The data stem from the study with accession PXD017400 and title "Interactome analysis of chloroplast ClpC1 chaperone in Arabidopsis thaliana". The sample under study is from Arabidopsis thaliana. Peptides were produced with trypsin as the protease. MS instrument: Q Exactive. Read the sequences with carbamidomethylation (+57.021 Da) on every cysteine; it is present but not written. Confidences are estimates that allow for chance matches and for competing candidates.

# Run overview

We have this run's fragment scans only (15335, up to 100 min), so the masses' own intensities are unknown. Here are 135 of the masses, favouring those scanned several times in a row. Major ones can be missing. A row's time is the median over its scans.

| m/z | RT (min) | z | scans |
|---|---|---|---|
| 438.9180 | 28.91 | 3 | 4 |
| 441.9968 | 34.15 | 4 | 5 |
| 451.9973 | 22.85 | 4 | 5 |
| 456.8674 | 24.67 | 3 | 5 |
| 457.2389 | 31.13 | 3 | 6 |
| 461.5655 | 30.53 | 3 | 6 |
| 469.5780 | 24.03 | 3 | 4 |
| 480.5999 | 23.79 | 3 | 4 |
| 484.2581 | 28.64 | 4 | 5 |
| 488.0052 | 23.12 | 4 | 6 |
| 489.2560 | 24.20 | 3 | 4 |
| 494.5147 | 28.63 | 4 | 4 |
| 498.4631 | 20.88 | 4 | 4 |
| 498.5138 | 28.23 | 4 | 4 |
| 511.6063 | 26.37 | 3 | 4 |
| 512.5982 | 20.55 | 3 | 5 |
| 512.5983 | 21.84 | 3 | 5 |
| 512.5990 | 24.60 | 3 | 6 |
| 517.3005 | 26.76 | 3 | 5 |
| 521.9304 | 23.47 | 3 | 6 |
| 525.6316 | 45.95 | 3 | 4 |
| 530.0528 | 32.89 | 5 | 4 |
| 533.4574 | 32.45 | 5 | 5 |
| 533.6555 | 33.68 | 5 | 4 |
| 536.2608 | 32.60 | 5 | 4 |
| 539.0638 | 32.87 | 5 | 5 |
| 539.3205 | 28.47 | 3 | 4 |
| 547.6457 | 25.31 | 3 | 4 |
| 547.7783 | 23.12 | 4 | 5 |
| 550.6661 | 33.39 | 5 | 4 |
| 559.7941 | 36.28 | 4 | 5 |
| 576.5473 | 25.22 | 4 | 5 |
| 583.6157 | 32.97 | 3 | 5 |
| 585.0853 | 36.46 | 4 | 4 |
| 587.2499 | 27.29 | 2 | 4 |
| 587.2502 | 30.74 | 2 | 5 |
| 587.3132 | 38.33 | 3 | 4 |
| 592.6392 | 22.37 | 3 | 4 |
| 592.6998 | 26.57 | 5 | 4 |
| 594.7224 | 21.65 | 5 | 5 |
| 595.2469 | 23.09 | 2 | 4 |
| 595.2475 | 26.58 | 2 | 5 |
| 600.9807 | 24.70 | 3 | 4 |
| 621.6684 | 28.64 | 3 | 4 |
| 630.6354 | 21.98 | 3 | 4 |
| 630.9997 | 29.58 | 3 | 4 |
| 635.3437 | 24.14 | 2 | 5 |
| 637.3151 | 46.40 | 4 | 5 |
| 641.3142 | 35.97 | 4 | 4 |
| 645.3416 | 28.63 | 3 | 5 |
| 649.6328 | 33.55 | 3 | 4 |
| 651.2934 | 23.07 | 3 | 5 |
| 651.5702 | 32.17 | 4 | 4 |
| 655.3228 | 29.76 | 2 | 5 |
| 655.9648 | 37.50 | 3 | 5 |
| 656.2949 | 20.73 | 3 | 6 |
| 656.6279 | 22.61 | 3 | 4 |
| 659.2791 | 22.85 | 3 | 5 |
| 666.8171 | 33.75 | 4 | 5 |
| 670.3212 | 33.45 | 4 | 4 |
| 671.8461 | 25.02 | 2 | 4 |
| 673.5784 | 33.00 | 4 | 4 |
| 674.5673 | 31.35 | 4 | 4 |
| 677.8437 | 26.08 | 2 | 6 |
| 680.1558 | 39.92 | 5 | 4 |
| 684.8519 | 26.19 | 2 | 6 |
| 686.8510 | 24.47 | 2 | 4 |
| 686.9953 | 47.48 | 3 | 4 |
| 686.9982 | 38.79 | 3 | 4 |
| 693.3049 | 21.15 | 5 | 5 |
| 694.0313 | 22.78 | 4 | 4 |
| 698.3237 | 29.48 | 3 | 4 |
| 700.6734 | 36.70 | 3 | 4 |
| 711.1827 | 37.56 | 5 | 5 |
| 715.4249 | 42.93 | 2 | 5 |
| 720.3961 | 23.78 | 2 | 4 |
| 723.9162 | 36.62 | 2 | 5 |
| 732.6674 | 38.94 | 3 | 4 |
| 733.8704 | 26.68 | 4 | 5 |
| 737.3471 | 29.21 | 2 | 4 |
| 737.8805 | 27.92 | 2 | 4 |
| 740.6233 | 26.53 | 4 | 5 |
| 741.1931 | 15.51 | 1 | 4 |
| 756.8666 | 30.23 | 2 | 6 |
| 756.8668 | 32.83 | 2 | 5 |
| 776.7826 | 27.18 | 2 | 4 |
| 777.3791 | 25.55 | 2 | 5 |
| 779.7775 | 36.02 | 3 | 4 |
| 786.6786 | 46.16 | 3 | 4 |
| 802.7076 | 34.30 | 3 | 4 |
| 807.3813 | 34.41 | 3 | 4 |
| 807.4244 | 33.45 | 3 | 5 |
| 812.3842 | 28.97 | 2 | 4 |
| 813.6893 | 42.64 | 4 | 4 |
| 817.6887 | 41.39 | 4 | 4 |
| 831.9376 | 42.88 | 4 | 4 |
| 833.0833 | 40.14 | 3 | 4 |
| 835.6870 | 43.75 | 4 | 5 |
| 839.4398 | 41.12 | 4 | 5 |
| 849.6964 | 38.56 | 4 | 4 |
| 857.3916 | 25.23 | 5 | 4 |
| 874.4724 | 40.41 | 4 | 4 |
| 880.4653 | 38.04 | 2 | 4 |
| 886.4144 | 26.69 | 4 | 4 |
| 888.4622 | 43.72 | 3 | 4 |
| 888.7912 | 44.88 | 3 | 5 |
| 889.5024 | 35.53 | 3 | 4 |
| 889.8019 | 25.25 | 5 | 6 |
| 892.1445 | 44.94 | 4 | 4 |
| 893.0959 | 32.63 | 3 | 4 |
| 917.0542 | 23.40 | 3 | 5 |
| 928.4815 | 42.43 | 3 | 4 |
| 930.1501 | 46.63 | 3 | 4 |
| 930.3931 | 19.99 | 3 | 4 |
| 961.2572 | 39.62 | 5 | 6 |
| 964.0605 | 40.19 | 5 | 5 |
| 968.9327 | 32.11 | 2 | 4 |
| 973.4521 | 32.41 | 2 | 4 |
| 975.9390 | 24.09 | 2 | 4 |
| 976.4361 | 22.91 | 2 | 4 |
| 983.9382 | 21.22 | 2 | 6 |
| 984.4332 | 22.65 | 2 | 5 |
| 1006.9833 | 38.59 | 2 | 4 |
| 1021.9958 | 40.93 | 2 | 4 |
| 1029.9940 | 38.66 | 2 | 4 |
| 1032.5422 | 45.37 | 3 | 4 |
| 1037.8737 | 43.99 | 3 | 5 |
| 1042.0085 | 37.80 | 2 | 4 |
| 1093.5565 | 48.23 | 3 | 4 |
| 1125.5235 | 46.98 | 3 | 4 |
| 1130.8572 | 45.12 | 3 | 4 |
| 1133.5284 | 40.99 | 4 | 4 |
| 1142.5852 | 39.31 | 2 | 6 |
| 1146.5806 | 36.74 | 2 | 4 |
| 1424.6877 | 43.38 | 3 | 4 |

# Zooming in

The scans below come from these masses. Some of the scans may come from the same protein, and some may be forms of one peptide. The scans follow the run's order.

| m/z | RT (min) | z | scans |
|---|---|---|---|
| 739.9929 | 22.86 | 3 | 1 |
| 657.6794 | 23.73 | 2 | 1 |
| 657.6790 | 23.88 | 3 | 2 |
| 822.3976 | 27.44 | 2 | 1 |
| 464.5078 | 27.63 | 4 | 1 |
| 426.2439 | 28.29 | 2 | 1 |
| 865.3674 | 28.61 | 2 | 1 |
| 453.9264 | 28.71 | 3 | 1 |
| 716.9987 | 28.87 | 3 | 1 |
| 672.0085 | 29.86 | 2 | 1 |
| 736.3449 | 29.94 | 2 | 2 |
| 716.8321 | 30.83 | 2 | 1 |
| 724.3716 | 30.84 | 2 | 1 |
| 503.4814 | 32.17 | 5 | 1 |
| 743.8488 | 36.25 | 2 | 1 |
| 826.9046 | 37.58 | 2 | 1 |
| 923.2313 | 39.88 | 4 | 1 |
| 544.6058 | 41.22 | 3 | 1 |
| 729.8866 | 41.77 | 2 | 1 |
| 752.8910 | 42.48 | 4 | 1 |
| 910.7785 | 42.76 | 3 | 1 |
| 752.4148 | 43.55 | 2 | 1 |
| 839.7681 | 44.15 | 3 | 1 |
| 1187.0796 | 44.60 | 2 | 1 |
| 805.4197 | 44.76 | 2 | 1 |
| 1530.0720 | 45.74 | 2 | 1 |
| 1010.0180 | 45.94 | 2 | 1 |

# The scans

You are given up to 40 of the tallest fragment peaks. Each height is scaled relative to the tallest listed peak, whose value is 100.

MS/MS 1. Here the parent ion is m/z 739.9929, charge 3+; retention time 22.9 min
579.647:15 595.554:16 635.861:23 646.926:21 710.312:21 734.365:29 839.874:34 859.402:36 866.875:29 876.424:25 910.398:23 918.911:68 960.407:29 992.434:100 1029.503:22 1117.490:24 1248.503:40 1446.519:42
Interpretation: no confident match

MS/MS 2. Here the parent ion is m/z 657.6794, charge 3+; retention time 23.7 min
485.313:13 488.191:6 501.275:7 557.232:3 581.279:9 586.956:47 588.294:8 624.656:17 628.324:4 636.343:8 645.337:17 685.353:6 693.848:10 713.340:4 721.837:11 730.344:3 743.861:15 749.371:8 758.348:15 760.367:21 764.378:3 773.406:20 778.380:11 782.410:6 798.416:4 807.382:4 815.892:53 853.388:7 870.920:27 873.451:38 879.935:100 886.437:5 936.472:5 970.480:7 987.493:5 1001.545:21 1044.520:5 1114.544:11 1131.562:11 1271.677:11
Interpretation: VIKDEN[Deamidated]GNVKLDCPAIGK (confident)
Source protein: Heat shock 70 kDa protein 7, chloroplastic (HSP70-7, Q9LTX9)
Explained peaks: 879.935 y16(2+) | 815.892 y15(2+) | 586.956 y16(3+) | 873.451 y8 | 870.920 y16-18(2+) | 760.367 y7 | 1001.545 y9 | 645.337 y6 | 624.656 y17(3+) | 743.861 b13(2+) | 485.313 y5 | 1271.677 y12 | 693.848 y13(2+) | 636.343 y12(2+) | 749.371 y14-18(2+) | 501.275 y9(2+) | 970.480 b9 | 685.353 y13-17(2+) | 936.472 y17(2+) | 807.382 y15-17(2+)

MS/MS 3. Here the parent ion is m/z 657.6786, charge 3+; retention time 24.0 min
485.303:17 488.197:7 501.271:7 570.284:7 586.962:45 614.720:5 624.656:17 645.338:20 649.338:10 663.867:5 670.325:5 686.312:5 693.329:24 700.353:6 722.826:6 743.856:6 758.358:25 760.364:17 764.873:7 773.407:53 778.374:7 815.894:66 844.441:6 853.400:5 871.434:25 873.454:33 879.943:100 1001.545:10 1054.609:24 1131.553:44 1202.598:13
Same precursor as scan 2 and at about the same time. The peaks in common include scan 2's y7, y8, y9, y9(2+), y15(2+), y16(2+), y16(3+) and y17(3+).
Interpretation: VIKDEN[Deamidated]GNVKLDCPAIGK (leaning)
Source protein: Heat shock 70 kDa protein 7, chloroplastic (HSP70-7, Q9LTX9), if the peptide is right
Explained peaks: 879.943 y16(2+) | 815.894 y15(2+) | 586.962 y16(3+) | 873.454 y8 | 871.434 y16-17(2+) | 645.338 y6 | 624.656 y17(3+) | 485.303 y5 | 760.364 y7 | 1001.545 y9 | 501.271 y9(2+) | 488.197 int KDEN[Deamidated] | 700.353 b6 | 743.856 b13(2+) | 853.400 b8-18

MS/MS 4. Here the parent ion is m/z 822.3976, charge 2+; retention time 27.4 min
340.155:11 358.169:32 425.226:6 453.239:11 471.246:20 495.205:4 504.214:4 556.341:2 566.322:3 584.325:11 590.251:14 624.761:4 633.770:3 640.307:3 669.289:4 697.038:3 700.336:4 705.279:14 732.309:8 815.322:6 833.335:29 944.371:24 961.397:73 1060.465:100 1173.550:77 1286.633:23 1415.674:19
Interpretation: EVEILVQQDDGGGER (confident)
Source protein: ABC transporter F family member 1 (ABCF1, Q9FJH6)
Explained peaks: 1060.465 y10 | 1173.550 y11 | 961.397 y9 | 833.335 y8 | 944.371 y9-17 | 1286.633 y12 | 471.246 b4 | 1415.674 y13 | 705.279 y7 | 590.251 y6 | 453.239 b4-18 | 584.325 b5 | 815.322 y8-18 | 566.322 b5-18

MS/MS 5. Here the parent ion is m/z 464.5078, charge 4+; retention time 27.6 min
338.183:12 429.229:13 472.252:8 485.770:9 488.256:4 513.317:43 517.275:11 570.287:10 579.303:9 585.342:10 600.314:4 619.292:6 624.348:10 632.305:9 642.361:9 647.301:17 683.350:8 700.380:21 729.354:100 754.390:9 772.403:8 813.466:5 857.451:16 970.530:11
Interpretation: LSHVYTAILKPDNEVR (confident)
Source protein: Calnexin homolog 1 (CNX1, P29402)
Explained peaks: 729.354 y6 | 857.451 y7 | 429.229 y7(2+) | 338.183 b3 | 970.530 y8 | 517.275 y4 | 485.770 y8(2+) | 632.305 y5 | 754.390 b7-18 | 683.350 b6-18 | 772.403 b7 | 600.314 b5

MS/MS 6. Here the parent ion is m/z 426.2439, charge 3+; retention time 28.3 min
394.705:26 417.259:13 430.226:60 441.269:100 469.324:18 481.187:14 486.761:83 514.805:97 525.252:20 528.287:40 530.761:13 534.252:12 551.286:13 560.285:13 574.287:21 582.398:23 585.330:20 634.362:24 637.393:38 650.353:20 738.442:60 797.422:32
Interpretation: unidentified

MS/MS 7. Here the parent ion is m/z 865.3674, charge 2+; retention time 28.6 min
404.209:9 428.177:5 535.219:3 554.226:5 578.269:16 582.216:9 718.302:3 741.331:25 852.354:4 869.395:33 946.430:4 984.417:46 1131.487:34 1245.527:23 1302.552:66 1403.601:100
Interpretation: YYTGNFDQYCQTR[Methyl] (fairly confident)
Source protein: ABC transporter F family member 1 (ABCF1, Q9FJH6)
Explained peaks: 1403.601 y11 | 1302.552 y10 | 984.417 y7 | 1131.487 y8 | 869.395 y6 | 741.331 y5 | 1245.527 y9 | 578.269 y4 | 582.216 b5-17 | 554.226 int FDQY | 428.177 b3 | 852.354 y6-17

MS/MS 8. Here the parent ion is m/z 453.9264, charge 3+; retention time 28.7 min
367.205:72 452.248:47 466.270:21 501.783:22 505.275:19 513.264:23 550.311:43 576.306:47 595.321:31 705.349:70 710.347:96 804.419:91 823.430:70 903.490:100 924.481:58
Interpretation: FLPVVVEASKDR (confident)
Source protein: Serine/threonine-protein phosphatase 2A 65 kDa regulatory subunit A alpha isoform (PP2AA1, Q38845)
Explained peaks: 903.490 y8 | 804.419 y7 | 705.349 y6 | 452.248 y8(2+) | 576.306 y5 | 550.311 y10(2+) | 501.783 y9(2+) | 505.275 y4

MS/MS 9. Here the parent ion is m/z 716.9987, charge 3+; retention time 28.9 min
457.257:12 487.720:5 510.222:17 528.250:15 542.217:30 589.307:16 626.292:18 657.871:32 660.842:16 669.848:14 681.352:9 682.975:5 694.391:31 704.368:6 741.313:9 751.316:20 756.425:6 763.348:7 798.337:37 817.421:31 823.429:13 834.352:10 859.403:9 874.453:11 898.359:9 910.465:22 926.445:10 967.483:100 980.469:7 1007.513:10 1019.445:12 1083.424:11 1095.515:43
Interpretation: RGQM[Oxidation]FDM[Oxidation]QGVGSEGTTFLR (fairly confident)
Source protein: Putative elongation factor TypA-like SVR3, chloroplastic (SVR3, F4K410)
Explained peaks: 967.483 y9 | 798.337 b15-18(2+) | 694.391 y6 | 542.217 b9(2+) | 910.465 y8 | 751.316 b6 | 823.429 y7 | 1083.424 b9 | 834.352 b7-64 | 898.359 b7

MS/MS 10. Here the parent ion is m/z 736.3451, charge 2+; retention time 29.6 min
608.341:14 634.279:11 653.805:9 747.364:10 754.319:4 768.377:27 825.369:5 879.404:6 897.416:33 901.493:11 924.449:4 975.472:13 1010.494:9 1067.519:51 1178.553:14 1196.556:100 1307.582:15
Interpretation: FQEGLECGGAYLK (confident)
Source protein: Calnexin homolog 1 (CNX1, P29402) (or a close relative)
Explained peaks: 1196.556 y11 | 1067.519 y10 | 897.416 y8 | 768.377 y7 | 1307.582 b12-18 | 608.341 y6 | 1178.553 y11-18 | 1010.494 y9 | 653.805 y12-18(2+) | 879.404 y8-18

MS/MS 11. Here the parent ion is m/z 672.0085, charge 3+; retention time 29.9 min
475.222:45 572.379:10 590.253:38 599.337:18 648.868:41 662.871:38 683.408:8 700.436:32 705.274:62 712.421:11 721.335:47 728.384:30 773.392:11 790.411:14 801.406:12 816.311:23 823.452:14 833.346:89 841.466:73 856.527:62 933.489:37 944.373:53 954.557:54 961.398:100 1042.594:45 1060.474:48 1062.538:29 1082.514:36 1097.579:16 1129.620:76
Compared with scan 4, this peptide measures about 370.22 Da heavier. The peaks in common include scan 4's y6, y7, y8, y9 and y10. Moved by the same mass: that scan's b4 to 841.466 (b7 here), b5 to 954.557 (b8 here).
Interpretation: LEKEVEILVQQDDGGGER (confident)
Source protein: ABC transporter F family member 1 (ABCF1, Q9FJH6)
Explained peaks: 961.398 y9 | 833.346 y8 | 841.466 b7 | 705.274 y7 | 954.557 b8 | 944.373 y9-17 | 1060.474 y10 | 475.222 y5 | 590.253 y6 | 728.384 b6 | 816.311 y8-17 | 599.337 b5 | 790.411 b14-17(2+) | 823.452 b7-18

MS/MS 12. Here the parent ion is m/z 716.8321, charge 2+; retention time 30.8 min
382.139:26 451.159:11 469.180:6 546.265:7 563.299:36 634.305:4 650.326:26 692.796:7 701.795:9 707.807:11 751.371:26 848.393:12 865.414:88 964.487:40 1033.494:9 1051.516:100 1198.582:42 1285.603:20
Interpretation: M[Oxidation]SFSVNTSPFSGR (confident)
Source protein: Putative elongation factor TypA-like SVR3, chloroplastic (SVR3, F4K410)
Explained peaks: 1051.516 y10 | 865.414 y8 | 1198.582 y11 | 964.487 y9 | 563.299 y5 | 650.326 y6 | 751.371 y7 | 382.139 b3 | 1285.603 y12 | 848.393 y8-17 | 451.159 b4-18 | 1033.494 y10-18 | 546.265 y5-17 | 469.180 b4 | 634.305 y12-18(2+)

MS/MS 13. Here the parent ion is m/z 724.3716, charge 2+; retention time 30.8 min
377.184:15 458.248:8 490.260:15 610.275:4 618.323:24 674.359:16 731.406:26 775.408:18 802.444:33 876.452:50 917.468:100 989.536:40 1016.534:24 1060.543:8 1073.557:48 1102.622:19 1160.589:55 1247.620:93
Interpretation: SLSSGVDALQISDR (confident)
Source protein: ABC transporter F family member 1 (ABCF1, Q9FJH6)
Explained peaks: 917.468 y8 | 1247.620 y12 | 1160.589 y11 | 1073.557 y10 | 802.444 y7 | 731.406 y6 | 618.323 y5 | 1016.534 y9 | 377.184 y3 | 490.260 y4

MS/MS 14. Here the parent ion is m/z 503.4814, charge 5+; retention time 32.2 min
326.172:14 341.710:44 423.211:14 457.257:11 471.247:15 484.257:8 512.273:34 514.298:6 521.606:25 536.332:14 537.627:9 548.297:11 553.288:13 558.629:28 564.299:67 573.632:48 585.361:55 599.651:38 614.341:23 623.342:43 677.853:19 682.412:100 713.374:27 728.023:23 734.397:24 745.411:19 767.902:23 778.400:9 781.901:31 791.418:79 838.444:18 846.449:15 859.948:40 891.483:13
Interpretation: GVGPHKDHIYLHLNHLPPEVLK (fairly confident)
Source protein: Succinate dehydrogenase [ubiquinone] flavoprotein subunit 1, mitochondrial (SDH1-1, O82663)
Explained peaks: 682.412 y6 | 791.418 b14(2+) | 585.361 y5 | 573.632 b15(3+) | 341.710 y6(2+) | 859.948 b15(2+) | 734.397 b13(2+) | 677.853 b12(2+) | 471.247 b9(2+) | 326.172 int PEV

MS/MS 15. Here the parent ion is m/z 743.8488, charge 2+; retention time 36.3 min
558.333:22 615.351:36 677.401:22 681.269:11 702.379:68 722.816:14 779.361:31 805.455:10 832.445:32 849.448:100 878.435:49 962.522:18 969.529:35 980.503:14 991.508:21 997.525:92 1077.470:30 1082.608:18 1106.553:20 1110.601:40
Interpretation: unknown

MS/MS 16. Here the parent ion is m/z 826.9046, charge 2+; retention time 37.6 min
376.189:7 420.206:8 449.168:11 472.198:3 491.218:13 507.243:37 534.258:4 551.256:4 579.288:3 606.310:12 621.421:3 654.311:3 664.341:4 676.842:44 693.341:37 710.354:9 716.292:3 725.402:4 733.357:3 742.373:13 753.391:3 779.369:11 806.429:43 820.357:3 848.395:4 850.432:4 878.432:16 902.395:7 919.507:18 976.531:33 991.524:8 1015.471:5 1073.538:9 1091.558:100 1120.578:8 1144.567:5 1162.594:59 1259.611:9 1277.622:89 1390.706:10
Interpretation: FDIDAN[Deamidated]GILSVSASDK (confident)
Source protein: Heat shock 70 kDa protein 7, chloroplastic (HSP70-7, Q9LTX9)
Explained peaks: 1091.558 y11 | 1277.622 y13 | 1162.594 y12 | 806.429 y8 | 693.341 y7 | 507.243 y5 | 976.531 y10 | 919.507 y9 | 491.218 b4 | 606.310 y6 | 1390.706 y14 | 1073.538 y11-18 | 1259.611 y13-18 | 420.206 y4 | 376.189 b3 | 716.292 b7-18

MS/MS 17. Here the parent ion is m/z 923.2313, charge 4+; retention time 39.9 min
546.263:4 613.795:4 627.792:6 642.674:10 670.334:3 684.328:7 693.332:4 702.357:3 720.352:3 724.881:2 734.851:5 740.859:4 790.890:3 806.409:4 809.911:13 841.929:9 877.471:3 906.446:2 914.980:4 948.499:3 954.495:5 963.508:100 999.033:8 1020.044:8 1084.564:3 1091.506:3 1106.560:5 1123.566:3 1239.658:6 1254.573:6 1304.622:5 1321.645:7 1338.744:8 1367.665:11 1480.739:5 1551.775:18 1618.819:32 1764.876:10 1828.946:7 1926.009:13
Interpretation: VNPSSGNLHPTEAYLIAPPIPSLSQSAFVSHYAPK (fairly confident)
Source protein: hypothetical protein (AT9943_LOCUS93, A0A7G2DPA7)
Explained peaks: 963.508 y18(2+) | 1618.819 y15 | 809.911 y15(2+) | 1926.009 y18 | 1764.876 b17 | 642.674 y18(3+) | 999.033 y19(2+) | 1828.946 y17 | 1321.645 y12 | 954.495 y18-18(2+) | 1106.560 y10 | 1304.622 b13 | 914.980 y17(2+) | 790.890 b15(2+) | 702.357 y6 | 948.499 y8 | 906.446 b9

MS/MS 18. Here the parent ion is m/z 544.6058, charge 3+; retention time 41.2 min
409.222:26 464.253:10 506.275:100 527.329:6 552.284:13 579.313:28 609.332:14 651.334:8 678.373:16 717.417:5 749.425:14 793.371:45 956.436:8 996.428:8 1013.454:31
Interpretation: AVIELENYGLPFSR + an aluminium ion in place of three protons (+23.958 Da) (site open) (tentative)
Source protein: Succinate dehydrogenase [ubiquinone] flavoprotein subunit 1, mitochondrial (SDH1-1, O82663) (or a close relative), if the peptide is right
Explained peaks: 506.275 y4 | 793.371 b7 | 1013.454 b9 | 409.222 y3 | 996.428 b9-17 | 956.436 b8

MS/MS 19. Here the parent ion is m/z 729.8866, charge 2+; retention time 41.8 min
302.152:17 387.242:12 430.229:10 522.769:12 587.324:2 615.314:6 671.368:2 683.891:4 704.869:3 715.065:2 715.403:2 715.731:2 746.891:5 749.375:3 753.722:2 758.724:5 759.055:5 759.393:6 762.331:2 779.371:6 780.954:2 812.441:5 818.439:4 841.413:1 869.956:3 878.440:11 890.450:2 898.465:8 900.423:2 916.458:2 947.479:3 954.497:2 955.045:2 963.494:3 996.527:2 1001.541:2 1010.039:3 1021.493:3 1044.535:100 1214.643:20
Interpretation: LMGLPEFQLPEGK (confident)
Source protein: hypothetical protein (AT9943_LOCUS93, A0A7G2DPA7)
Explained peaks: 1044.535 y9 | 1214.643 y11 | 302.152 b3 | 522.769 y9(2+) | 430.229 y4 | 615.314 int PEFQL | 818.439 y7 | 947.479 y8 | 671.368 y6 | 916.458 b8

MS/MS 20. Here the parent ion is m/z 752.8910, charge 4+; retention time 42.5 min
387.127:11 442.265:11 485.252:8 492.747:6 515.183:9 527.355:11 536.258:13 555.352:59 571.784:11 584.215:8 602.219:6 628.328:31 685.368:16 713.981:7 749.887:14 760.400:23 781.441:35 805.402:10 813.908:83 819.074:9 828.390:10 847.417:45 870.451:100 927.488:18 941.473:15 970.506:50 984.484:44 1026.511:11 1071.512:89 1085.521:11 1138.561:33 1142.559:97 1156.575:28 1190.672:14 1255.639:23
Interpretation: KVDVLPECQSLIEELLASHSTDLQQR (confident)
Source protein: AP-4 complex subunit epsilon (At1g31730, Q8L7A9)
Explained peaks: 870.451 y15(2+) | 1142.559 y10 | 1071.512 y9 | 813.908 y14(2+) | 555.352 b5 | 970.506 y17(2+) | 847.417 y7 | 984.484 y8 | 781.441 b7 | 1138.561 b10-18 | 628.328 y11(2+) | 1156.575 b10 | 760.400 y6 | 1255.639 y11 | 941.473 b8 | 536.258 y9(2+) | 571.784 y10(2+) | 527.355 a5 | 442.265 b4 | 805.402 y14-17(2+) | 492.747 y8(2+)

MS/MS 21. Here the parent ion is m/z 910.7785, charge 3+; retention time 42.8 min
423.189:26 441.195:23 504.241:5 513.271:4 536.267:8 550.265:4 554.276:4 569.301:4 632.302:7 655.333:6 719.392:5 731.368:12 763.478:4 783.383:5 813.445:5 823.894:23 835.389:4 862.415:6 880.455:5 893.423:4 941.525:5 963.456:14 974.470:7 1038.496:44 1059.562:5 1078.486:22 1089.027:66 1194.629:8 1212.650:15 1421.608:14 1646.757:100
Interpretation: [Gln->pyro-Glu]-QDITITGASTLPKDEVDTMVQEAER (confident)
Source protein: Heat shock 70 kDa protein 7, chloroplastic (HSP70-7, Q9LTX9)
Explained peaks: 1646.757 y14 | 1089.027 y20(2+) | 1038.496 y19(2+) | 423.189 b4-18 | 441.195 b4 | 823.894 y14(2+) | 1078.486 y9 | 963.456 y8 | 1421.608 y12 | 731.368 y6 | 536.267 b5-18 | 632.302 y5 | 974.470 y17(2+) | 655.333 b6 | 862.415 y7 | 504.241 y4 | 783.383 b8 | 554.276 b5

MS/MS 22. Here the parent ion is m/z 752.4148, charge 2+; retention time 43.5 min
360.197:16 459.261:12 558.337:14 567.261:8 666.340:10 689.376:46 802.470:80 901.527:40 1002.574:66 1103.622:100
Interpretation: ASELTTVLMVVGAGR (confident)
Source protein: Protein arginine N-methyltransferase 1.5 (PMRT15, Q8GWT4)
Explained peaks: 1103.622 y11 | 1002.574 y10 | 689.376 y7 | 901.527 y9 | 360.197 y4 | 558.337 y6 | 459.261 y5

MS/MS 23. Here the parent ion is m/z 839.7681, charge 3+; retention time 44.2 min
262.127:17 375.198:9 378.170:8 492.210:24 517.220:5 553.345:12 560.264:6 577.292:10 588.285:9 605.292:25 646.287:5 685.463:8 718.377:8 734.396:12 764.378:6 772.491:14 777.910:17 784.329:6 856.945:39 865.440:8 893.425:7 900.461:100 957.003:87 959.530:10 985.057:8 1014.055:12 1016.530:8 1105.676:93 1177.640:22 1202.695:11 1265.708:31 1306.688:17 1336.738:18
Interpretation: TEFNILSGTSMACPHVSGLAALLK (confident)
Source protein: Subtilisin-like protease SBT1.5 (SBT1.5, Q9LUM3)
Explained peaks: 900.461 y18(2+) | 1105.676 y11 | 957.003 y19(2+) | 856.945 y17(2+) | 1265.708 y12 | 605.292 b5 | 492.210 b4 | 1336.738 y13 | 777.910 y15(2+) | 772.491 y8 | 734.396 y14(2+) | 553.345 y11(2+) | 378.170 b3 | 718.377 b6 | 685.463 y7

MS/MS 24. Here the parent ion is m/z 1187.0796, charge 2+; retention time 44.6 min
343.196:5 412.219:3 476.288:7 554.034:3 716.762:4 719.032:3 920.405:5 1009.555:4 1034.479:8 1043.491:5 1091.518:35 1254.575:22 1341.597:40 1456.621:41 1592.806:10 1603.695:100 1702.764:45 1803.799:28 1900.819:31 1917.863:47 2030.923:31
Interpretation: GTAILNTVFDSYGPW[Dioxidation]AGDISTR (leaning)
Source protein: Putative elongation factor TypA-like SVR3, chloroplastic (SVR3, F4K410), if the peptide is right
Explained peaks: 1603.695 y14 | 1917.863 y17 | 1702.764 y15 | 1456.621 y13 | 1341.597 y12 | 1091.518 y10 | 1900.819 y17-17 | 2030.923 y18 | 1803.799 y16 | 1254.575 y11 | 1034.479 y9 | 476.288 y4 | 343.196 b4 | 920.405 y8-17

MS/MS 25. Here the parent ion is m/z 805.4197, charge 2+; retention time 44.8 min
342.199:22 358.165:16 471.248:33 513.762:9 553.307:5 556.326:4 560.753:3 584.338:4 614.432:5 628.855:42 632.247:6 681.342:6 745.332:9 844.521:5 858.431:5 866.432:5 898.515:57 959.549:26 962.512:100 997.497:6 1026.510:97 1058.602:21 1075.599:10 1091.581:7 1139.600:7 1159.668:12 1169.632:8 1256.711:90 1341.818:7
Interpretation: LDLELPALLYM[Oxidation]M[Oxidation]R (confident)
Source protein: ABC transporter F family member 1 (ABCF1, Q9FJH6)
Explained peaks: 962.512 y8-64 | 1026.510 y8 | 471.248 b4 | 342.199 b3 | 358.165 int DLE | 1075.599 y9-64 | 513.762 y8(2+) | 745.332 y5 | 1139.600 y9 | 632.247 y4 | 681.342 y5-64 | 858.431 y6 | 584.338 b5

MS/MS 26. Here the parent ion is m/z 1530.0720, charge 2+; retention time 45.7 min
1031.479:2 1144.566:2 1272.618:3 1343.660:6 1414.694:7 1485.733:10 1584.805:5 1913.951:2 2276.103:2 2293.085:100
Interpretation: unidentified

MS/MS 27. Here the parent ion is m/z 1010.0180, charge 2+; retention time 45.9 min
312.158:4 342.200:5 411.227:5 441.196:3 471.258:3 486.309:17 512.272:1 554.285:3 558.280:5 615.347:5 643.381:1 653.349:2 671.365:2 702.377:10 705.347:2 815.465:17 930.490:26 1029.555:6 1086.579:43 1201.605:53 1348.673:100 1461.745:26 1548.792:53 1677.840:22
Interpretation: VEIESLFDGVDLSEPLTR (confident)
Source protein: Heat shock 70 kDa protein BIP2 (BIP2, Q39043)
Explained peaks: 1348.673 y12 | 1201.605 y11 | 1548.792 y14 | 1086.579 y10 | 930.490 y8 | 1461.745 y13 | 1677.840 y15 | 815.465 y7 | 486.309 y4 | 702.377 y6 | 1029.555 y9 | 615.347 y5 | 342.200 b3 | 558.280 b5 | 671.365 b6 | 653.349 b6-18

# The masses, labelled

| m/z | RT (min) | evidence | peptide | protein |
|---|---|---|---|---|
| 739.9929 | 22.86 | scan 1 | unknown | - |
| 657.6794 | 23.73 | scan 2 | VIKDEN[Deamidated]GNVKLDCPAIGK | HSP70-7 |
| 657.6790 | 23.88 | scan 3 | VIKDEN[Deamidated]GNVKLDCPAIGK (uncertain) | HSP70-7, if the peptide is right |
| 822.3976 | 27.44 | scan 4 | EVEILVQQDDGGGER | ABCF1 |
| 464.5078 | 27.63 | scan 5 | LSHVYTAILKPDNEVR | CNX1 |
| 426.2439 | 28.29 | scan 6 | unknown | - |
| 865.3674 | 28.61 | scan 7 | YYTGNFDQYCQTR[Methyl] | ABCF1 |
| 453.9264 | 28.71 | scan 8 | FLPVVVEASKDR | PP2AA1 |
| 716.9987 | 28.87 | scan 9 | RGQM[Oxidation]FDM[Oxidation]QGVGSEGTTFLR | SVR3 |
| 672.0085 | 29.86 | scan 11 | LEKEVEILVQQDDGGGER | ABCF1 |
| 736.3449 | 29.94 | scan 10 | FQEGLECGGAYLK | CNX1 (or a close relative) |
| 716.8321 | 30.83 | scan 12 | M[Oxidation]SFSVNTSPFSGR | SVR3 |
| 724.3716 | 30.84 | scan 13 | SLSSGVDALQISDR | ABCF1 |
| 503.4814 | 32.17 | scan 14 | GVGPHKDHIYLHLNHLPPEVLK | SDH1-1 |
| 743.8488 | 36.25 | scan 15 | unknown | - |
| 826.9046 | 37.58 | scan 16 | FDIDAN[Deamidated]GILSVSASDK | HSP70-7 |
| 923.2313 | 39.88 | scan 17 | VNPSSGNLHPTEAYLIAPPIPSLSQSAFVSHYAPK | hypothetical protein (A0A7G2DPA7) |
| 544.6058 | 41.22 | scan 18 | AVIELENYGLPFSR plus an aluminium ion in place of three protons (+23.958 Da), site not determined (only a guess) | SDH1-1 (or a close relative), if the peptide is right |
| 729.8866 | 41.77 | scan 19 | LMGLPEFQLPEGK | hypothetical protein (A0A7G2DPA7) |
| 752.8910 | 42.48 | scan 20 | KVDVLPECQSLIEELLASHSTDLQQR | At1g31730 |
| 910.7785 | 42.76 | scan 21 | [Gln->pyro-Glu]-QDITITGASTLPKDEVDTMVQEAER | HSP70-7 |
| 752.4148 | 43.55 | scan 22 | ASELTTVLMVVGAGR | PMRT15 |
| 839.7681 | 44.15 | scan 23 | TEFNILSGTSMACPHVSGLAALLK | SBT1.5 |
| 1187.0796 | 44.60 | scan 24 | GTAILNTVFDSYGPW[Dioxidation]AGDISTR (uncertain) | SVR3, if the peptide is right |
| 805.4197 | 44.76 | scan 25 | LDLELPALLYM[Oxidation]M[Oxidation]R | ABCF1 |
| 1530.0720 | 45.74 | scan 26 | unknown | - |
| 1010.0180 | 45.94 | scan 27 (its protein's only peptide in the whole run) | VEIESLFDGVDLSEPLTR | BIP2 (rests on one peptide) |

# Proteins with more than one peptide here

- Scans 2, 16 and 21: 3 peptides of Heat shock 70 kDa protein 7, chloroplastic (HSP70-7, Q9LTX9). These scans cover residues 167-184, 547-562 and 568-592 of its 718 residues. Scan 3 may belong here too.
- Scans 4, 7, 11, 13 and 25: 5 peptides of ABC transporter F family member 1 (ABCF1, Q9FJH6). These scans cover residues 41-54, 155-172, 289-301 and 456-468 of its 595 residues.
- Scans 5 and 10: 2 peptides of Calnexin homolog 1 (CNX1, P29402). These scans cover residues 102-114 and 179-194 of its 530 residues. 1 of the peptides could also come from a close relative.
- Scans 9 and 12: 2 peptides of Putative elongation factor TypA-like SVR3, chloroplastic (SVR3, F4K410). These scans cover residues 386-398 and 500-518 of its 675 residues. Scan 24 may belong here too.
- Scans 17 and 19: 2 peptides of hypothetical protein (AT9943_LOCUS93, A0A7G2DPA7). These scans cover residues 432-466 and 549-561 of its 902 residues.